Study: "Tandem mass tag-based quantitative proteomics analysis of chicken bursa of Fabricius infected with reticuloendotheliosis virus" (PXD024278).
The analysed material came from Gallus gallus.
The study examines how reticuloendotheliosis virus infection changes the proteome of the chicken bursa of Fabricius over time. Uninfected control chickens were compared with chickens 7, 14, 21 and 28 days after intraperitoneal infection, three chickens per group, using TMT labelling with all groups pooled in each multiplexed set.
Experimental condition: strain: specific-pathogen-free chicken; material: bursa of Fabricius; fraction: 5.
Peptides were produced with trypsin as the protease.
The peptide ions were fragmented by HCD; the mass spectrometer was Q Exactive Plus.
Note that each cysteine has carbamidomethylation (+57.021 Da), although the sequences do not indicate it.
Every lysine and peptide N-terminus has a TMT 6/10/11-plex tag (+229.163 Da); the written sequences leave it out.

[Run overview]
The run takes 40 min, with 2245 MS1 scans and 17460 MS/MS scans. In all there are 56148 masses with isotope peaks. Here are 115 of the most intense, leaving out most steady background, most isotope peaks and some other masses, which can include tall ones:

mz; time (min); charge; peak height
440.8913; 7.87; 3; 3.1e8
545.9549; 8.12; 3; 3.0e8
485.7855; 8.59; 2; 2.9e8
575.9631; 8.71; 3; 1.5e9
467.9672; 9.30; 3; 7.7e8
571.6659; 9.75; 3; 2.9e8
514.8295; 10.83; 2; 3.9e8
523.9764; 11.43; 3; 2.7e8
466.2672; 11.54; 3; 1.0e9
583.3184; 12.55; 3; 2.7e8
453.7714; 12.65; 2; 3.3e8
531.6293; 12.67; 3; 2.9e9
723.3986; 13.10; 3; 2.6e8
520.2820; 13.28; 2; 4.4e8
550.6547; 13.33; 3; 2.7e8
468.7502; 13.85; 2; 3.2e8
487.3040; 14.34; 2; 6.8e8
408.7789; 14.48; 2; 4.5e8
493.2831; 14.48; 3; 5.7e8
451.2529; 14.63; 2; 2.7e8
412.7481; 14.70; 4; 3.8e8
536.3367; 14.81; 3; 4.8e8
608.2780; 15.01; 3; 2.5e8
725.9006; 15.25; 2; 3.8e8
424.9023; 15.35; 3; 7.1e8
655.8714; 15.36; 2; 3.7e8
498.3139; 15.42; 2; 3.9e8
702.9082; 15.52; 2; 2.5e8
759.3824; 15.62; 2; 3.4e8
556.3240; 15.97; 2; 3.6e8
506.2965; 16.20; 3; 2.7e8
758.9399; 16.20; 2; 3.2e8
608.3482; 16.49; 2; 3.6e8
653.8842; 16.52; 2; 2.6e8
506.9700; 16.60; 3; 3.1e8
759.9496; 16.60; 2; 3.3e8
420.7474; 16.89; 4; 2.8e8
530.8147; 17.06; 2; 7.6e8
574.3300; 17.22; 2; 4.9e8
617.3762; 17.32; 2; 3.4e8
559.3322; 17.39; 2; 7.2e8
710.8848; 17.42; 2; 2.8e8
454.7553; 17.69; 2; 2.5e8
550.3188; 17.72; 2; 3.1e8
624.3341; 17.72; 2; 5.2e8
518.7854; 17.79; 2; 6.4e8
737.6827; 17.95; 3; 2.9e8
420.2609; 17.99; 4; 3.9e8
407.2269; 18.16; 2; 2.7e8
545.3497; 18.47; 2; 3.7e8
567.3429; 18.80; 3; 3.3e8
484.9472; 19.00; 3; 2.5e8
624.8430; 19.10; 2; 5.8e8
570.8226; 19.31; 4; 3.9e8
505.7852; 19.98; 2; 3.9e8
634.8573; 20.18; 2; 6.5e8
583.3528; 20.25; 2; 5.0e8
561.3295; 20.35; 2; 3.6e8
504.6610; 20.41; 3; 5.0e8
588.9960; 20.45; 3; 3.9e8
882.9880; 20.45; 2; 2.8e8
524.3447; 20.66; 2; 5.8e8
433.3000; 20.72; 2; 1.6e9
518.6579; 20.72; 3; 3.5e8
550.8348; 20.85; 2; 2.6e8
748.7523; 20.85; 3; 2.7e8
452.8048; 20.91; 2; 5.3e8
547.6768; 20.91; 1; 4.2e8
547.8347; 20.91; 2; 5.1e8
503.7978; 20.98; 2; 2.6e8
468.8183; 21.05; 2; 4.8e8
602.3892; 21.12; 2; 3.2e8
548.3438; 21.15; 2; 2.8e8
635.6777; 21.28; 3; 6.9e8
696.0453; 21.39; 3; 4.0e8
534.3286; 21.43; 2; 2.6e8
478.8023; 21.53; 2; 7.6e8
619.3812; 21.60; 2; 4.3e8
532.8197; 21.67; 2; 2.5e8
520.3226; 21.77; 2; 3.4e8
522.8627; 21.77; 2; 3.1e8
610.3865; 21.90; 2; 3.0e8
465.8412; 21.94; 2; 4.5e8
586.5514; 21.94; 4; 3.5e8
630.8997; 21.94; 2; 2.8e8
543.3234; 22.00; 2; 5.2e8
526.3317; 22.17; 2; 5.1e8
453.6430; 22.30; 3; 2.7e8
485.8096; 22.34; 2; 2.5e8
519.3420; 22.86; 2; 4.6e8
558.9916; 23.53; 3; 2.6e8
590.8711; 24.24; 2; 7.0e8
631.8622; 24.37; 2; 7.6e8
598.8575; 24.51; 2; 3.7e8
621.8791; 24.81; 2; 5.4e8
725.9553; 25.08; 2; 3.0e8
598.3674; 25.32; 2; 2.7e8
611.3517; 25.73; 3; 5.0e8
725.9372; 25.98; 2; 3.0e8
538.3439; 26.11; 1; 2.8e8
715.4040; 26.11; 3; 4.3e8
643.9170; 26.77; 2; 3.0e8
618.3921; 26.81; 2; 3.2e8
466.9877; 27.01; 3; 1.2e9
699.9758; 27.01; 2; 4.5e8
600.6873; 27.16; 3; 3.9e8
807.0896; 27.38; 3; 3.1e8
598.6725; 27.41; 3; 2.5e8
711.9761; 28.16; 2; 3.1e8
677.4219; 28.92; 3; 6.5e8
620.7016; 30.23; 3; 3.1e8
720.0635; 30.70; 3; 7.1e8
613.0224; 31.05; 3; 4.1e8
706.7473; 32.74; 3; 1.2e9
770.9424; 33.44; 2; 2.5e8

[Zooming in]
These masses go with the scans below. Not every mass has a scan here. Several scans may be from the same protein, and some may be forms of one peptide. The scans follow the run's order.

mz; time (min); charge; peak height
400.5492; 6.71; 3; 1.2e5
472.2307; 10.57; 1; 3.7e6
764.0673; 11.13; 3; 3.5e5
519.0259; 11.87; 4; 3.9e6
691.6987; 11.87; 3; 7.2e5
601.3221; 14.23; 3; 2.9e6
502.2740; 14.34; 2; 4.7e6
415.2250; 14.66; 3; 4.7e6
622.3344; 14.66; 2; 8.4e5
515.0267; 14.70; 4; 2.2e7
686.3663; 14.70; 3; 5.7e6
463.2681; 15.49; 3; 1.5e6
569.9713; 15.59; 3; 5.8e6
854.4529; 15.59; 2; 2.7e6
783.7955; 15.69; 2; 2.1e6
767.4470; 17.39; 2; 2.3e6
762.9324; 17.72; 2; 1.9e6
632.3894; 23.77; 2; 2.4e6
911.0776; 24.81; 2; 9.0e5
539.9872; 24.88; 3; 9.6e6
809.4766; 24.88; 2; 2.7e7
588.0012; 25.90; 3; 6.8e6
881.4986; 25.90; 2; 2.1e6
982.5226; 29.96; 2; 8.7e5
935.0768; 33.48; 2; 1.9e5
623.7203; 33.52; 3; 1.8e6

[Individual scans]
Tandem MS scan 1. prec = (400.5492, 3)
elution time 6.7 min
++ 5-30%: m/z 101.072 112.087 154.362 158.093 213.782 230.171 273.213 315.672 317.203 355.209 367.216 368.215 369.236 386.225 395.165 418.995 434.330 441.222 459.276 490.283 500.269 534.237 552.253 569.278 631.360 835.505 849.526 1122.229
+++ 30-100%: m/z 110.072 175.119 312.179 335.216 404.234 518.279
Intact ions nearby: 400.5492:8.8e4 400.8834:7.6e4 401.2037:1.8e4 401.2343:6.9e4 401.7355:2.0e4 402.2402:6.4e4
Fragment matches:
Q immonium: 101.072
H immonium: 110.072
R-NH3 immonium: 112.087
y1-NH3: 158.093
y1: 175.119
intact tag: 230.171
y2: 312.179
b1: 317.203
b2-H2O: 386.225
int(QEH): 395.165
b2: 404.234
y3: 441.222
a3: 490.283
b3-H2O: 500.269
b3: 518.279
y4-NH3: 552.253
y4: 569.278
b4: 631.360
Best hit: SSNLQEHR, confident, 99%
From: C2H2-type domain-containing protein (LOC426821, A0A8V0XII5)

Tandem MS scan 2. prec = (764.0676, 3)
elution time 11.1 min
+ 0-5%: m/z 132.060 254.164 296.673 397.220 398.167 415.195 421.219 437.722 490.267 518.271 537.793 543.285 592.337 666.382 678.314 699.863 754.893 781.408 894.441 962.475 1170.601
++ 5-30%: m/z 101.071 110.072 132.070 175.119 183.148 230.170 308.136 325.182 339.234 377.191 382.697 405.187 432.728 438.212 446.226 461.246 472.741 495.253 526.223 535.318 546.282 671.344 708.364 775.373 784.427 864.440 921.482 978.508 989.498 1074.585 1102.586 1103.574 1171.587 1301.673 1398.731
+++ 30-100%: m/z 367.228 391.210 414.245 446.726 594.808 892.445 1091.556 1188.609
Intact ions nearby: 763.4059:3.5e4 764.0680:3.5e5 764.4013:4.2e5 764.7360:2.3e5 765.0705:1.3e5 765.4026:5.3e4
Fragment matches:
Q immonium: 101.071
H immonium: 110.072
y1: 175.119
intact tag: 230.170
b4++: 296.673
int(P[+15.9949]GH): 308.136
b5++: 325.182
a1: 339.234
b1: 367.228
b6++: 382.697
y4-NH3: 397.220
int(GDQP): 398.167
int(PP[+15.9949]GH): 405.187
y4: 414.245
int(P[+15.9949]GHI): 421.219
b7-H2O++: 437.722
b7-NH3++: 438.212
b7++: 446.726
y8++: 461.246
b8++: 495.253
int(PP[+15.9949]GHI): 518.271
int(PAGGDQ): 526.223
b3: 535.318
y5: 543.285
y10++: 546.282
b4: 592.337
y11++: 594.808
y6: 671.344
int(P[+15.9949]GHIQE): 678.314
y14-H2O++: 754.893
y7: 784.427
b7: 892.445
y8: 921.482
y19++: 962.475
y9: 978.508
b8: 989.498
a9: 1074.585
y10: 1091.556
b9: 1102.586
y11-H2O: 1170.601
y11-NH3: 1171.587
y11: 1188.609
Best hit: HPAGGDQPLPP[+15.9949]GHIQEPAAR, leaning, 75%
From: Nucleobindin 2 (NUCB2, A0A8V0ZSE1), if the peptide is right

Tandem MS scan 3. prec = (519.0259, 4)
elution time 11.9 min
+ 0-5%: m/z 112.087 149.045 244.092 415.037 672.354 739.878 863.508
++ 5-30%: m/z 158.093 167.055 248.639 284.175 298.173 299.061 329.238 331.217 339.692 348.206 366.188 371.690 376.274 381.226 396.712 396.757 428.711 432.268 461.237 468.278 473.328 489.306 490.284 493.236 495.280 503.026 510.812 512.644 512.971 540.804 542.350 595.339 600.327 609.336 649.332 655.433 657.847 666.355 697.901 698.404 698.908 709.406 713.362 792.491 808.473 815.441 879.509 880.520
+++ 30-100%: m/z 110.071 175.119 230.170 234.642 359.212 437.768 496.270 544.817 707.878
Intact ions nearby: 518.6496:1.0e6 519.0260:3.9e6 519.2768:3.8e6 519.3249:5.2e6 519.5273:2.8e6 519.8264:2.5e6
Fragment matches:
H immonium: 110.071
R-NH3 immonium: 112.087
y1-NH3: 158.093
y1: 175.119
intact tag: 230.170
int(NE): 244.092
b2++: 248.639
b3++: 298.173
a1: 331.217
b1: 359.212
b4++: 371.690
y4++: 381.226
b5++: 428.711
y5++: 437.768
a2: 468.278
b6++: 493.236
y6++: 495.280
b2: 496.270
p-CH4SO++++: 503.026
y7++: 544.817
b3: 595.339
y8-H2O++: 600.327
y8++: 609.336
y9-NH3++: 657.847
y9++: 666.355
y10-CH4SO++: 707.878
y10++: 739.878
Best hit: EHVM[+15.9949]NEVDINKDR, confident, 99%
From: Nucleobindin 2 (NUCB2, A0A8V0ZSE1)

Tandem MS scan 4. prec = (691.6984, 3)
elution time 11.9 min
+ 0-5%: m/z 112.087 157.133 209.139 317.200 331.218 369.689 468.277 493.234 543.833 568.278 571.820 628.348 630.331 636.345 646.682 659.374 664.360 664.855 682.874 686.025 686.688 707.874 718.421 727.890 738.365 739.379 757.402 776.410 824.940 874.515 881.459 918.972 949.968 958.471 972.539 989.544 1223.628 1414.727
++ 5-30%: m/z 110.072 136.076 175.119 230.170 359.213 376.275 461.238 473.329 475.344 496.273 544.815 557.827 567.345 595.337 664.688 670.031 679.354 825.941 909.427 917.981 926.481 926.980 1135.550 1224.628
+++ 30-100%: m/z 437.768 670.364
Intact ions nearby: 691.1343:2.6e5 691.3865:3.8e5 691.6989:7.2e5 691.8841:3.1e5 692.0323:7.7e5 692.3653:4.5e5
Same neutral mass as scan 3, at another charge and at about the same time. Shared peaks include that scan's b1, b2, b3, b6++, y1, y5++ and y7++.
Fragment matches:
H immonium: 110.072
R-NH3 immonium: 112.087
y1: 175.119
intact tag: 230.170
a1: 331.218
b1: 359.213
y5++: 437.768
a2: 468.277
b6++: 493.234
b2: 496.273
y7++: 544.815
a3: 567.345
b3: 595.337
p-CH4SO+++: 670.364
p-NH3+++: 686.025
y6-NH3: 972.539
y6: 989.544
b8-CH4SO: 1135.550
Best hit: EHVM[+15.9949]NEVDINKDR, confident, 99%
From: Nucleobindin 2 (NUCB2, A0A8V0ZSE1)

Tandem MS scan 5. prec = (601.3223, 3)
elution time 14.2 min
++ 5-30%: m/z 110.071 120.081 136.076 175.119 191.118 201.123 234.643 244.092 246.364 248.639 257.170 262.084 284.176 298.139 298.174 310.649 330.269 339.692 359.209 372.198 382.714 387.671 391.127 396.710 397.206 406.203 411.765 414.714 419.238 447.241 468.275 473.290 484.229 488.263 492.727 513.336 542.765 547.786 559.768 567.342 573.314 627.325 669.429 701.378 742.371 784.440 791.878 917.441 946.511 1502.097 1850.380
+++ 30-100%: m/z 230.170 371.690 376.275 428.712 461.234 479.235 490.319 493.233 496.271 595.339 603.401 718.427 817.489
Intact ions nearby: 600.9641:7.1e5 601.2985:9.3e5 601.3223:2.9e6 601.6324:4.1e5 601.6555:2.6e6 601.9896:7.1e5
Compared with scan 4, the neutral mass is about 271.13 Da lighter. Recurring here: scan 4's b1, b2, b3 and b6++. Moved by the same mass: that scan's y6 to 718.427 (y4 here).
Fragment matches:
H immonium: 110.071
intact tag: 230.170
int(NE): 244.092
b2++: 248.639
int(M[+15.9949]N): 262.084
b3++: 298.174
b1: 359.209
b4++: 371.690
y1: 376.275
int(M[+15.9949]NE): 391.127
b5++: 428.712
a2: 468.275
y2-NH3: 473.290
b6-H2O++: 484.229
y2: 490.319
b6++: 493.233
b2: 496.271
b7++: 542.765
a3: 567.342
b3: 595.339
y3: 603.401
y4: 718.427
b4: 742.371
y5: 817.489
Best hit: EHVM[+15.9949]NEVDINK, confident, 99%
From: Nucleobindin 2 (NUCB2, A0A8V0ZSE1)

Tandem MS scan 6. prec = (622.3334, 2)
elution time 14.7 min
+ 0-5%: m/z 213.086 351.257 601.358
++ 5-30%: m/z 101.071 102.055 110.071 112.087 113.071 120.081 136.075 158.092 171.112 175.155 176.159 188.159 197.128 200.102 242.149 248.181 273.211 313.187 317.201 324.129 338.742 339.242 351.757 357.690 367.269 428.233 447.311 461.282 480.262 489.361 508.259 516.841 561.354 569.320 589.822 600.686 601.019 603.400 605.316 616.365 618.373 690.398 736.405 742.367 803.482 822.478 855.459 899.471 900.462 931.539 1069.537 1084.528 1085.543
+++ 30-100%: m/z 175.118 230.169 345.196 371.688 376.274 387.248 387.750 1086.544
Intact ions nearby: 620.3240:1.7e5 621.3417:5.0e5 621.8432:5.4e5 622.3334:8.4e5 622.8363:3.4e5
Fragment matches:
H immonium: 110.071
R-NH3 immonium: 112.087
Y immonium: 136.075
y1-NH3: 158.092
y1: 175.118
intact tag: 230.169
a1: 317.201
b1: 345.196
b4++: 371.688
b5++: 428.233
a2: 480.262
b2: 508.259
b3: 605.316
y6: 736.405
b4: 742.367
b5: 855.459
y7: 899.471
b7: 1069.537
Best hit: DYPHLVDR, confident, 98%
From: Dedicator of cytokinesis 2 (DOCK2, A0A8V0Y6F6)

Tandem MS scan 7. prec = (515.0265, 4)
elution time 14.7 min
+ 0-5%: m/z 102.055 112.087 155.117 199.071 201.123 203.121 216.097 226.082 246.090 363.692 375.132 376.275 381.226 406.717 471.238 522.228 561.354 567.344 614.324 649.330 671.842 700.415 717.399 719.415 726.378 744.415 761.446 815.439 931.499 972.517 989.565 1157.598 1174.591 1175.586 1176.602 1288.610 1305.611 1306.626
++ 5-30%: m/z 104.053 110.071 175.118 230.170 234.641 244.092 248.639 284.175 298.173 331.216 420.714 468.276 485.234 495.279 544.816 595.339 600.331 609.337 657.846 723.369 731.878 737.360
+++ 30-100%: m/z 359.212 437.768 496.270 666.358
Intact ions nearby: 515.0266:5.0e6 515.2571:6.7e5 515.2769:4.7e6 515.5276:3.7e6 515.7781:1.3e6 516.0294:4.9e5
Against scan 4, the neutral mass is about 16.00 Da lighter. Recurring here: that scan's b1, b2, b3, y1, y5++ and y7++. Moved by the same mass, divided by the ion's charge: that scan's b6++ to 485.234.
Fragment matches:
E immonium: 102.055
M immonium: 104.053
H immonium: 110.071
R-NH3 immonium: 112.087
y1: 175.118
int(NE-CO): 216.097
int(NE-H2O): 226.082
intact tag: 230.170
int(NE): 244.092
int(MN): 246.090
b2++: 248.639
b3++: 298.173
a1: 331.216
b1: 359.212
b4++: 363.692
int(MNE): 375.132
y4++: 381.226
b5++: 420.714
y5++: 437.768
a2: 468.276
b6++: 485.234
y6++: 495.279
b2: 496.270
y7++: 544.816
a3: 567.344
b3: 595.339
y8-H2O++: 600.331
y8++: 609.337
y9-NH3++: 657.846
y9++: 666.358
int(DINK): 700.415
y10-NH3++: 723.369
b4: 726.378
y10++: 731.878
y4-NH3: 744.415
y4: 761.446
Best hit: EHVMNEVDINKDR, confident, 99%
From: Nucleobindin 2 (NUCB2, A0A8V0ZSE1)

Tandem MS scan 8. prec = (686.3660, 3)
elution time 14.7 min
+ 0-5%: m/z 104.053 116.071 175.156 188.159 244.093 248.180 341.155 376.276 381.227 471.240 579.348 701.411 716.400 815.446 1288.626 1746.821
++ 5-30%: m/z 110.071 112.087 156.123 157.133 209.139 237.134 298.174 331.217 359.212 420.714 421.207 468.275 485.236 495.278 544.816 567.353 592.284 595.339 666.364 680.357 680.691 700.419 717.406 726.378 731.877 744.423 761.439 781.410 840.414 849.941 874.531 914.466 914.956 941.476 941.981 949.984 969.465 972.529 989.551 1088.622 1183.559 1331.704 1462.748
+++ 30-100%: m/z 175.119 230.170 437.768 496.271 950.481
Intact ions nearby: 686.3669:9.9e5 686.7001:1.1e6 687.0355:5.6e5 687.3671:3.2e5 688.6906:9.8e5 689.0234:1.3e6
Same neutral mass as scan 7, in a different charge state and at about the same time. Shared peaks include that scan's y1, y4, y4++, y5++, y6++, y7++, y9++ and y10++.
Fragment matches:
M immonium: 104.053
H immonium: 110.071
R-NH3 immonium: 112.087
y1: 175.119
int(HV-CO): 209.139
intact tag: 230.170
int(HV): 237.134
int(NE): 244.093
b3++: 298.174
a1: 331.217
b1: 359.212
y4++: 381.227
b5++: 420.714
y5++: 437.768
a2: 468.275
b6++: 485.236
y6++: 495.278
b2: 496.271
y7++: 544.816
b8++: 592.284
b3: 595.339
y9++: 666.364
p-H2O+++: 680.357
p-NH3+++: 680.691
int(DINK): 700.419
b4: 726.378
y10++: 731.877
y4-NH3: 744.423
y4: 761.439
y11++: 781.410
b5: 840.414
y12++: 849.941
y5: 874.531
b12++: 941.981
b6: 969.465
y6-NH3: 972.529
y6: 989.551
y7: 1088.622
b8: 1183.559
y9: 1331.704
y10: 1462.748
Best hit: EHVMNEVDINKDR, confident, 99%
From: Nucleobindin 2 (NUCB2, A0A8V0ZSE1)

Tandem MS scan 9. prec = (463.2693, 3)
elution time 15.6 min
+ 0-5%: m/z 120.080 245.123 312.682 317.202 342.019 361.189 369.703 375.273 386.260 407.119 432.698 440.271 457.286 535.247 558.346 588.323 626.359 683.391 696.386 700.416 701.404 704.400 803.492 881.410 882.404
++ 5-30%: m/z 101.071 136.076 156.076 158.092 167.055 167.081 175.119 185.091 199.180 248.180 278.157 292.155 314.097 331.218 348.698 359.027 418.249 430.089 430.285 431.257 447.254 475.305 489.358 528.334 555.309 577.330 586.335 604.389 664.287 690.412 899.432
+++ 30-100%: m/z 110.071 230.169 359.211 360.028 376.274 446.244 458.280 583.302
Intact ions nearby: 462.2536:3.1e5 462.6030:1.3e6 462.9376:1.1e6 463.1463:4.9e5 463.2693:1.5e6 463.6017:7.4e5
Fragment matches:
H immonium: 110.071
y1-NH3: 158.092
y1: 175.119
intact tag: 230.169
y2-NH3: 245.123
b3++: 292.155
b1: 317.202
b4++: 348.698
a2: 418.249
b2: 446.244
a3: 555.309
y5: 577.330
b3: 583.302
y6: 690.412
b4: 696.386
y7: 803.492
Best hit: SEHLLLTTSR as its M+2 isotope, fairly confident, 90%
From: RNA/RNP complex-1-interacting phosphatase (STAMBP, A0A8V0ZF72)

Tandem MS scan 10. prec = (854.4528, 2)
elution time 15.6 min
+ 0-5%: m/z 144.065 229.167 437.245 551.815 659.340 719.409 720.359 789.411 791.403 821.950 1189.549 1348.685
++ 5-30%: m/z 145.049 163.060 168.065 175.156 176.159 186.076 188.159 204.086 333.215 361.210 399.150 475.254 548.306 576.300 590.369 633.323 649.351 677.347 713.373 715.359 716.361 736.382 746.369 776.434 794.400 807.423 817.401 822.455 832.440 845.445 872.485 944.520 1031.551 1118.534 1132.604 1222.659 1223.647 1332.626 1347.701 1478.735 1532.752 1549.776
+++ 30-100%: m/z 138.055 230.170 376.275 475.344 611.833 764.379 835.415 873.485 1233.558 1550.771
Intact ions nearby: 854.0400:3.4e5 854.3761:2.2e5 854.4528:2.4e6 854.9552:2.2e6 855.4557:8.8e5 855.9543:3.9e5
Fragment matches:
intact tag: 230.170
a1: 333.215
b1: 361.210
y1: 376.275
int(PGED): 399.150
y6++: 437.245
b2: 475.254
y2: 475.344
a3: 548.306
b3: 576.300
y3: 590.369
a4: 649.351
b4-H2O: 659.340
b4: 677.347
y4: 719.409
a5: 736.382
b5-H2O: 746.369
b5: 764.379
y5: 776.434
a6: 807.423
b6-H2O: 817.401
b6: 835.415
p-H2O++: 845.445
y6: 873.485
y7: 944.520
y8: 1031.551
b9: 1118.534
y9: 1132.604
b10: 1233.558
b11: 1332.626
y11: 1347.701
Best hit: MNTTSAPGEDVK, confident, 99%
From: Dedicator of cytokinesis 2 (DOCK2, A0A8V0Y6F6)

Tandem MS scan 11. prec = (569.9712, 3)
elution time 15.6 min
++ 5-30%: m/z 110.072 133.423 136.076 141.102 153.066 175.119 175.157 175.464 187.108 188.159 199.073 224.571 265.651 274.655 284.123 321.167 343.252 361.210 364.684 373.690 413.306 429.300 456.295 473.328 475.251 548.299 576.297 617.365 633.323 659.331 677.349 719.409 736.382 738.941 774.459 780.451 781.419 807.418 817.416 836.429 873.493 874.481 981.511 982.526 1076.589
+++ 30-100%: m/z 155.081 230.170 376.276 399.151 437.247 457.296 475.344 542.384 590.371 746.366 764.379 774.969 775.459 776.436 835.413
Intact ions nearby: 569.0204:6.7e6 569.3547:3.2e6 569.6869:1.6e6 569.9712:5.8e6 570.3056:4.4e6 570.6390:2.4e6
The same neutral mass as scan 10, at another charge and at about the same time. The peaks in common include scan 10's b6, y1, y2, y3, y4, y5, y6 and y6++.
Fragment matches:
int(PG): 155.081
intact tag: 230.170
int(PGE): 284.123
b1: 361.210
y1: 376.276
int(PGED): 399.151
y6++: 437.247
b2: 475.251
y2: 475.344
a3: 548.299
b3: 576.297
y3: 590.371
b4-H2O: 659.331
b4: 677.349
y4: 719.409
a5: 736.382
b5-H2O: 746.366
b5: 764.379
y5: 776.436
a6: 807.418
b6-H2O: 817.416
b6: 835.413
y6: 873.493
Best hit: MNTTSAPGEDVK, confident, 99%
From: Dedicator of cytokinesis 2 (DOCK2, A0A8V0Y6F6)

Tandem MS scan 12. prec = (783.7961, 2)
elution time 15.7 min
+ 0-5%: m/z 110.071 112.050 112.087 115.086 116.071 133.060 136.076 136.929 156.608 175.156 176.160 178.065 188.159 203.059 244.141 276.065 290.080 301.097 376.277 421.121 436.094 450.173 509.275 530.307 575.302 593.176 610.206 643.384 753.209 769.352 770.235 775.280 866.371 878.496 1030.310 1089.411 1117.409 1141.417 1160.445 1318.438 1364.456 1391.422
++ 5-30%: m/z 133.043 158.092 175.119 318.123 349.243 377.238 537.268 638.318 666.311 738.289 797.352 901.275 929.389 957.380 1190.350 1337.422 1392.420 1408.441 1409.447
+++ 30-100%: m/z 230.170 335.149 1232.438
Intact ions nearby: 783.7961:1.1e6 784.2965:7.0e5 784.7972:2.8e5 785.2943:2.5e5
Fragment matches:
R-NH3 immonium: 112.087
C(cam) immonium: 133.043
y1-NH3: 158.092
y1: 175.119
intact tag: 230.170
int(CD): 276.065
int(CE): 290.080
y2-NH3: 318.123
y2: 335.149
a1: 349.243
b1: 377.238
int(CEM): 421.121
int(CCD): 436.094
y3: 450.173
a2: 509.275
b2: 537.268
y4-NH3: 593.176
y4: 610.206
a3: 638.318
b3: 666.311
y5-NH3: 753.209
a4: 769.352
y5: 770.235
p-NH3++: 775.280
b4: 797.352
y6: 901.275
a5: 929.389
b5: 957.380
y7: 1030.310
a6: 1089.411
b6: 1117.409
y8: 1190.350
b7: 1232.438
Best hit: FCEMCCDCR, confident, 99%
From: Serine/threonine-protein phosphatase 4 regulatory subunit 1 (PPP4R1, A0A8V0XCW9)

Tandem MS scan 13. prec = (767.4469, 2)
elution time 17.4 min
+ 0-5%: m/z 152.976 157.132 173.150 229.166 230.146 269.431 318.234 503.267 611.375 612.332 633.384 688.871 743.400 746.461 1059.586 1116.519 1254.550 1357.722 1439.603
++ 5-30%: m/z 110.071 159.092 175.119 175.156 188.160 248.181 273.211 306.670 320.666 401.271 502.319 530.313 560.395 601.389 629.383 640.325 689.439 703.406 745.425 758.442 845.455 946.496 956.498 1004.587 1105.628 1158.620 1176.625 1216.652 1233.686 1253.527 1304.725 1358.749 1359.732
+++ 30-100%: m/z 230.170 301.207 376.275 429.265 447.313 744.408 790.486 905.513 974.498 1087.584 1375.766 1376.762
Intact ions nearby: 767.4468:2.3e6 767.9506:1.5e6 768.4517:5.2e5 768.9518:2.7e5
Fragment matches:
intact tag: 230.170
a1: 273.211
b1: 301.207
y1: 376.275
a2: 401.271
b2: 429.265
y2: 447.313
a3: 502.319
b3: 530.313
y3: 560.395
a4: 601.389
b4-H2O: 611.375
b4: 629.383
y4: 689.439
b5: 744.408
p-H2O++: 758.442
y5: 790.486
b6: 845.455
y6: 905.513
b7: 974.498
y7: 1004.587
a8: 1059.586
b8: 1087.584
y8: 1105.628
b9: 1158.620
y9-NH3: 1216.652
y9: 1233.686
Best hit: AQTVDTEIAK, confident, 99%
From: Serine/threonine-protein phosphatase 4 regulatory subunit 1 (PPP4R1, A0A8V0XCW9)

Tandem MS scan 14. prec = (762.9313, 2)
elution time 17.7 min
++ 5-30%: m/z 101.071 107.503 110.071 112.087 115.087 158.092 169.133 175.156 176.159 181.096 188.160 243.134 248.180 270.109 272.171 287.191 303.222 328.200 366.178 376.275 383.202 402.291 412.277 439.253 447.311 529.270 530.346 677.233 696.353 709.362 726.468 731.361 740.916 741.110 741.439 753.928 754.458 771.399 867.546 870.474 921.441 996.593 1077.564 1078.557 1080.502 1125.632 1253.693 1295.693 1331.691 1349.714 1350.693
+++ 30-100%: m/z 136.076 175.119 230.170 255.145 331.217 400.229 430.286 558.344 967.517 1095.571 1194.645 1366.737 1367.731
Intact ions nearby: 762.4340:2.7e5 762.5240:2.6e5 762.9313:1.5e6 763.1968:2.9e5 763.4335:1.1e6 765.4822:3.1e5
Fragment matches:
Q immonium: 101.071
R-NH3 immonium: 112.087
y1-NH3: 158.092
y1: 175.119
intact tag: 230.170
int(LE): 243.134
y2-NH3: 255.145
y2: 272.171
a1: 303.222
b1: 331.217
y3-NH3: 383.202
y3: 400.229
a2: 402.291
b2-H2O: 412.277
b2: 430.286
int(PVLE): 439.253
y4: 529.270
a3: 530.346
b3: 558.344
int(PVLEEQ): 696.353
a5: 726.468
p-H2O++: 753.928
b5: 754.458
y6: 771.399
b6: 867.546
y7: 870.474
y8: 967.517
b7: 996.593
y9-H2O: 1077.564
y9-NH3: 1078.557
y9: 1095.571
b8: 1125.632
y10: 1194.645
b9: 1253.693
Best hit: TVQPVLEEQPR, confident, 99%
From: Dedicator of cytokinesis 2 (DOCK2, A0A8V0Y6F6)

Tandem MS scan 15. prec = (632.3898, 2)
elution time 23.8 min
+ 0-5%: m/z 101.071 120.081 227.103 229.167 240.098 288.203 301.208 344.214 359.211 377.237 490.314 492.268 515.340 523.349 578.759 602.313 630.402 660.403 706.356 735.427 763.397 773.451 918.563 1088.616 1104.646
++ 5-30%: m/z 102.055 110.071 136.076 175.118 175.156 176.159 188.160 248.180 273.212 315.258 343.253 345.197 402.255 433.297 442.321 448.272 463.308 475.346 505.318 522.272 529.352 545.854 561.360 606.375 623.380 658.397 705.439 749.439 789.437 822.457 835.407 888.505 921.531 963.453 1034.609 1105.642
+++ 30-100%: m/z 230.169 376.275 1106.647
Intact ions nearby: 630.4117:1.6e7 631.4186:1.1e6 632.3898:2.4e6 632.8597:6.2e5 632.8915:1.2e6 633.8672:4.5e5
Fragment matches:
E immonium: 102.055
intact tag: 230.169
a1: 315.258
b1: 343.253
y4-H2O++: 359.211
y1: 376.275
b2: 442.321
y2: 475.346
b3: 529.352
p-H2O++: 623.380
a4: 630.402
b4: 658.397
y4: 735.427
b5: 789.437
y5: 822.457
b6: 888.505
y6: 921.531
Best hit: LVSEMVK, confident, 99%
From: Serine/threonine-protein phosphatase 4 regulatory subunit 1 (PPP4R1, A0A8V0XCW9)

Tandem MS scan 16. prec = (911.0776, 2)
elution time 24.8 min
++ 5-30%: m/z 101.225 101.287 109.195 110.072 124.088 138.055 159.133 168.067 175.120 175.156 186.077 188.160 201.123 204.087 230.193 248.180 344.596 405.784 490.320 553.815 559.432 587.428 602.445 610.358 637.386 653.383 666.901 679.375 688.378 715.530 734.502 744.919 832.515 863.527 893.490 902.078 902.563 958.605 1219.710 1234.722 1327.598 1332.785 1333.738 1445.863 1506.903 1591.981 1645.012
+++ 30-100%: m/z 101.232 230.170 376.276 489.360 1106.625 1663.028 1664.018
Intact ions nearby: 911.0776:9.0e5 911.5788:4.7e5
Fragment matches:
intact tag: 230.170
y1: 376.276
y2: 489.360
b5++: 553.815
a1: 559.432
b1: 587.428
y3: 602.445
b6++: 610.358
b7++: 666.901
y4: 715.530
b2: 734.502
p-H2O++: 902.078
p-NH3++: 902.563
y6: 958.605
b5: 1106.625
b6: 1219.710
y8: 1234.722
b7: 1332.785
b8: 1445.863
Best hit: KFENEIILK, confident, 99%
From: Dedicator of cytokinesis 2 (DOCK2, A0A8V0Y6F6)

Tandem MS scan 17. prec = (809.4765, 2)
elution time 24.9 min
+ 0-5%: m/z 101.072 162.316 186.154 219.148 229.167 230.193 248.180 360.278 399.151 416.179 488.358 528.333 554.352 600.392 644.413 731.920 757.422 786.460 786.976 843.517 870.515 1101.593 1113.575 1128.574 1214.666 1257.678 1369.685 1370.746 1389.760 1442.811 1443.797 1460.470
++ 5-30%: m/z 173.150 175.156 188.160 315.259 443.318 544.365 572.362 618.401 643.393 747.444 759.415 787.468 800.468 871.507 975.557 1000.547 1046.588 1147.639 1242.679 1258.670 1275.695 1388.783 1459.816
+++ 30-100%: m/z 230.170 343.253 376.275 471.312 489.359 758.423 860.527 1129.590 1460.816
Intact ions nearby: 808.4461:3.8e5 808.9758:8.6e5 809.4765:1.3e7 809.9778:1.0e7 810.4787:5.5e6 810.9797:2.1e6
Fragment matches:
Q immonium: 101.072
intact tag: 230.170
a1: 315.259
b1: 343.253
y1: 376.275
int(QTAD): 416.179
a2: 443.318
b2: 471.312
y2: 489.359
a3: 544.365
b3-H2O: 554.352
b3: 572.362
y3-H2O: 600.392
y3: 618.401
b4: 643.393
y4: 747.444
b5: 758.423
p-H2O++: 800.468
a6: 843.517
y5: 860.527
b6: 871.507
y6: 975.557
b7: 1000.547
y7: 1046.588
a8: 1101.593
b8: 1129.590
y8: 1147.639
b9: 1242.679
y9-H2O: 1257.678
y9-NH3: 1258.670
y9: 1275.695
Best hit: LQTADIEEIK, confident, 99%
From: Nucleobindin 2 (NUCB2, A0A8V0ZSE1)

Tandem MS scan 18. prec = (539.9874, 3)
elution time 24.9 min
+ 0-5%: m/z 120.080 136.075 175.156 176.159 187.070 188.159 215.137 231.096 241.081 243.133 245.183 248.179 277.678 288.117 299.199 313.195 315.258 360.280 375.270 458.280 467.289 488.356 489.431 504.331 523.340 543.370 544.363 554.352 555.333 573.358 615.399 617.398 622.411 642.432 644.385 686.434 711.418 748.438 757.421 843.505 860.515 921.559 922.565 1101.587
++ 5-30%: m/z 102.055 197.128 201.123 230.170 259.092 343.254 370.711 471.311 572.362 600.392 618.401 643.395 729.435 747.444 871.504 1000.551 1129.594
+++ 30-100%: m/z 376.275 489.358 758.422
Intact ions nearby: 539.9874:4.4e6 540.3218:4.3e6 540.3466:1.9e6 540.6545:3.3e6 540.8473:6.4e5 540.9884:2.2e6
Same neutral mass as scan 17, in a different charge state and at about the same time. Recurring here: that scan's b5, b6, b7, b8, y1, y2, y3 and y4.
Fragment matches:
E immonium: 102.055
int(AD): 187.070
int(IE-CO): 215.137
intact tag: 230.170
int(EE-CO): 231.096
int(EE-H2O): 241.081
int(IE): 243.133
y2++: 245.183
int(EE): 259.092
int(TAD): 288.117
a1: 315.258
b1: 343.254
y1: 376.275
b2: 471.311
y2: 489.358
a3: 544.363
b3-H2O: 554.352
b3-NH3: 555.333
b3: 572.362
y3-H2O: 600.392
a4: 615.399
y3: 618.401
b4: 643.395
y4-H2O: 729.435
y4: 747.444
b5: 758.422
y5-NH3: 843.505
b6: 871.504
b7: 1000.551
b8: 1129.594
Best hit: LQTADIEEIK, confident, 99%
From: Nucleobindin 2 (NUCB2, A0A8V0ZSE1)

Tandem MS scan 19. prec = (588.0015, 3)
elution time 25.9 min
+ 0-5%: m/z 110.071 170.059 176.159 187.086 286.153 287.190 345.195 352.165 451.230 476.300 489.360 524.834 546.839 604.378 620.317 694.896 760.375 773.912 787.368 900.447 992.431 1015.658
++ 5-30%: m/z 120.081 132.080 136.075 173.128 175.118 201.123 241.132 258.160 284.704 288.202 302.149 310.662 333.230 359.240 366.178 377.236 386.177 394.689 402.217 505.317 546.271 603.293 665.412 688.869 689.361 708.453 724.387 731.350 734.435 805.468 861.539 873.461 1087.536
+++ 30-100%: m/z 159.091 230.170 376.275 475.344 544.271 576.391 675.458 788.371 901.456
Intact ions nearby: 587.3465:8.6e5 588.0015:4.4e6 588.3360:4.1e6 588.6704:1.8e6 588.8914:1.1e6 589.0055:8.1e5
Fragment matches:
W immonium: 159.091
int(VT-CO): 173.128
int(VT): 201.123
intact tag: 230.170
int(WV-CO): 258.160
int(WV): 286.153
b1: 287.190
y1: 376.275
b2: 402.217
y2: 475.344
b4: 546.271
y3: 576.391
b5: 603.293
y4: 675.458
b6: 731.350
a7: 760.375
b7: 788.371
y5: 861.539
a8: 873.461
b8: 901.456
b9: 1087.536
Best hit: GDSGGQGLWVTVK, confident, 99%
From: Dedicator of cytokinesis 2 (DOCK2, A0A8V0Y6F6)

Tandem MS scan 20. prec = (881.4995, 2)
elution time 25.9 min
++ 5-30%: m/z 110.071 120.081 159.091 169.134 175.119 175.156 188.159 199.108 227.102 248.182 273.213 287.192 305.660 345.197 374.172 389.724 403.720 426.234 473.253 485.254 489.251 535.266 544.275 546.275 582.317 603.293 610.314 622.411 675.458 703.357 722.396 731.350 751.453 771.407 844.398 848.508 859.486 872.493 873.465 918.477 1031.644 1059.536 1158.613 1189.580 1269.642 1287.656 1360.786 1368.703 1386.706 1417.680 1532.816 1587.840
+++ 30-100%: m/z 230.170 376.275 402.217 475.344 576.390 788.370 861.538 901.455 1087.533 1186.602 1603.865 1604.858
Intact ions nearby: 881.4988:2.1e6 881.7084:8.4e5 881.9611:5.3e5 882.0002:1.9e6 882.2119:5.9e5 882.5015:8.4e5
The same neutral mass as scan 19, in a different charge state and at about the same time. The peaks in common include scan 19's b7, b8, b9, y1, y2, y3, y4 and y5.
Fragment matches:
W immonium: 159.091
intact tag: 230.170
b1: 287.192
y1: 376.275
b2: 402.217
y2: 475.344
b3: 489.251
b4: 546.275
y3: 576.390
b5: 603.293
y4: 675.458
a6: 703.357
b6: 731.350
b7: 788.370
y5: 861.538
p-H2O++: 872.493
a8: 873.465
b8: 901.455
y7: 1031.644
a9: 1059.536
b9: 1087.533
a10: 1158.613
b10: 1186.602
b11-H2O: 1269.642
b11: 1287.656
y11: 1360.786
b12-H2O: 1368.703
b12: 1386.706
Best hit: GDSGGQGLWVTVK, confident, 99%
From: Dedicator of cytokinesis 2 (DOCK2, A0A8V0Y6F6)

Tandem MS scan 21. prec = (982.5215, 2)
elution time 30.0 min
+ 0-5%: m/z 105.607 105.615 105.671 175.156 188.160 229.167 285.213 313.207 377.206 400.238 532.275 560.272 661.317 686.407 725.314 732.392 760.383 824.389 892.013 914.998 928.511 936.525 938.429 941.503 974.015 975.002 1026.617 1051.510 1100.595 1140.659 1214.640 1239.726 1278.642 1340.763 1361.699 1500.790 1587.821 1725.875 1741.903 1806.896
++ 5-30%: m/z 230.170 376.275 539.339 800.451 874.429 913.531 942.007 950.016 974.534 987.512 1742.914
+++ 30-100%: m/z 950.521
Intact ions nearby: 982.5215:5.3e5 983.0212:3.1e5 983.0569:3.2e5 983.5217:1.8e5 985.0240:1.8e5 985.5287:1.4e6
Fragment matches:
intact tag: 230.170
y1: 376.275
b1: 377.206
b2-CH4SO: 400.238
y2: 539.339
b3-CH4SO: 560.272
b4-CH4SO: 661.317
y3: 686.407
b4: 725.314
b5-CH4SO: 760.383
y4: 800.451
b5: 824.389
b6-CH4SO: 874.429
y5: 913.531
b6: 938.429
p-CH4SO++: 950.521
p-NH3++: 974.015
b7-CH4SO: 987.512
y6: 1026.617
b7: 1051.510
b8-CH4SO: 1100.595
y7: 1140.659
b9-CH4SO: 1214.640
y8: 1239.726
b9: 1278.642
y9: 1340.763
b10-CH4SO: 1361.699
y10: 1500.790
y11: 1587.821
Best hit: M[+15.9949]SCTVNLLNFYK, confident, 99%
From: Dedicator of cytokinesis 2 (DOCK2, A0A8V0Y6F6)

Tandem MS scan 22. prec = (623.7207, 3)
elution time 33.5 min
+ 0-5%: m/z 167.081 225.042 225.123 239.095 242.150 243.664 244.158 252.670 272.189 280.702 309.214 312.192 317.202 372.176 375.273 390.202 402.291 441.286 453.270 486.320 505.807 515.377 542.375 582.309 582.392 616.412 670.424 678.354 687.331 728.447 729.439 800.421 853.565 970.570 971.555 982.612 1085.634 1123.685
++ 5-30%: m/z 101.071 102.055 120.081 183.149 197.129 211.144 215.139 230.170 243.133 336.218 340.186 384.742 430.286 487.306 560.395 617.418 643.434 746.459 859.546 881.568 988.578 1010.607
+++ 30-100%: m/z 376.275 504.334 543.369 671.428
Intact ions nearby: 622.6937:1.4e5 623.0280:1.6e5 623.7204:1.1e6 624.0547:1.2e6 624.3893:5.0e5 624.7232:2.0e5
Fragment matches:
Q immonium: 101.071
E immonium: 102.055
int(PL-CO): 183.149
int(PL): 211.144
int(LE-CO): 215.139
int(LE-H2O): 225.123
intact tag: 230.170
int(LQ): 242.150
int(LE): 243.133
y2-NH3++: 244.158
y2++: 252.670
y3++: 309.214
b1: 317.202
int(PLE): 340.186
int(ELE): 372.176
y1: 376.275
a2: 402.291
b2: 430.286
int(PLEL): 453.270
y2-H2O: 486.320
y2-NH3: 487.306
y2: 504.334
a3: 515.377
b3: 543.369
int(PLELE): 582.309
y3: 617.418
a4: 643.434
b4: 671.428
y4-H2O: 728.447
y4-NH3: 729.439
y4: 746.459
a6: 853.565
y5: 859.546
b6: 881.568
y6-H2O: 970.570
y6-NH3: 971.555
a7: 982.612
y6: 988.578
b7: 1010.607
b8: 1123.685
Best hit: SLLQPLELELQK, confident, 99%
From: Glucoside xylosyltransferase 1 (GXYLT1, Q5ZKI6)

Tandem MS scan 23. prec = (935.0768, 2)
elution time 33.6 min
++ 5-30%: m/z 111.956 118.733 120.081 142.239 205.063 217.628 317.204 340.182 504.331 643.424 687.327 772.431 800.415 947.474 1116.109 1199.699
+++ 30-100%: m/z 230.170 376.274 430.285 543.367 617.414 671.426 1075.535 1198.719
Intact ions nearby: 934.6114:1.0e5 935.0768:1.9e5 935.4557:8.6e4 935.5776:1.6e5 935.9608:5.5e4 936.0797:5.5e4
The same neutral mass as scan 22, in a different charge state and at about the same time. Shared peaks include scan 22's b1, b2, b3, b4, y1, y2 and y3.
Fragment matches:
intact tag: 230.170
b1: 317.204
y1: 376.274
b2: 430.285
y2: 504.331
b3: 543.367
y3: 617.414
b4: 671.426
y8: 1198.719
Best hit: SLLQPLELELQK, confident, 99%
From: Glucoside xylosyltransferase 1 (GXYLT1, Q5ZKI6)

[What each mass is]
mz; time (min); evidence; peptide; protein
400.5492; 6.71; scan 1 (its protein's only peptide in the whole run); SSNLQEHR; C2H2-type domain-containing protein (A0A8V0XII5) (rests on one peptide)
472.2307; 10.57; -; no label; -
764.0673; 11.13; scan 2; HPAGGDQPLPP[+15.9949]GHIQEPAAR (uncertain); NUCB2, if the peptide is right
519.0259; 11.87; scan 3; EHVM[+15.9949]NEVDINKDR; NUCB2
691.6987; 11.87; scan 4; EHVM[+15.9949]NEVDINKDR; NUCB2
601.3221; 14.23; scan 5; EHVM[+15.9949]NEVDINK; NUCB2
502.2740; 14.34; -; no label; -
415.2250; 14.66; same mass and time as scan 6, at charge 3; DYPHLVDR; DOCK2
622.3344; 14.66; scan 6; DYPHLVDR; DOCK2
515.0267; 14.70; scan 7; EHVMNEVDINKDR; NUCB2
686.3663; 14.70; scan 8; EHVMNEVDINKDR; NUCB2
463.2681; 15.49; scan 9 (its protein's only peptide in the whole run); SEHLLLTTSR as its M+2 isotope; STAMBP (rests on one peptide)
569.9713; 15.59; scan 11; MNTTSAPGEDVK; DOCK2
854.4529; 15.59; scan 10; MNTTSAPGEDVK; DOCK2
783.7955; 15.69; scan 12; FCEMCCDCR; PPP4R1
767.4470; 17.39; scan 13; AQTVDTEIAK; PPP4R1
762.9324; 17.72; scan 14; TVQPVLEEQPR; DOCK2
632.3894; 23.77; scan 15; LVSEMVK; PPP4R1
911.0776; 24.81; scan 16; KFENEIILK; DOCK2
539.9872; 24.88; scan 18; LQTADIEEIK; NUCB2
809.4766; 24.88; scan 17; LQTADIEEIK; NUCB2
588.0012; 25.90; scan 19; GDSGGQGLWVTVK; DOCK2
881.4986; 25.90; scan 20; GDSGGQGLWVTVK; DOCK2
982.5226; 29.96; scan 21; M[+15.9949]SCTVNLLNFYK; DOCK2
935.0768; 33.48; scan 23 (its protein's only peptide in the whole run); SLLQPLELELQK; GXYLT1 (rests on one peptide)
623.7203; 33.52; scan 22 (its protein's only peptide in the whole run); SLLQPLELELQK; GXYLT1 (rests on one peptide)

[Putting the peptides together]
- Scans 3, 4, 5, 7, 8, 17 and 18: 3 peptides of Nucleobindin 2 (NUCB2, A0A8V0ZSE1). These scans cover residues 78-87 and 302-314 of its 458 residues. Scan 2 may belong here too.
- Scans 6, 10, 11, 14, 16, 19, 20 and 21: 6 peptides of Dedicator of cytokinesis 2 (DOCK2, A0A8V0Y6F6). These scans cover residues 385-397, 409-416, 1138-1146, 1212-1223, 1399-1410 and 1421-1431 of its 1848 residues.
- Scans 12, 13 and 15: 3 peptides of Serine/threonine-protein phosphatase 4 regulatory subunit 1 (PPP4R1, A0A8V0XCW9). These scans cover residues 287-295, 703-712 and 873-879 of its 1019 residues.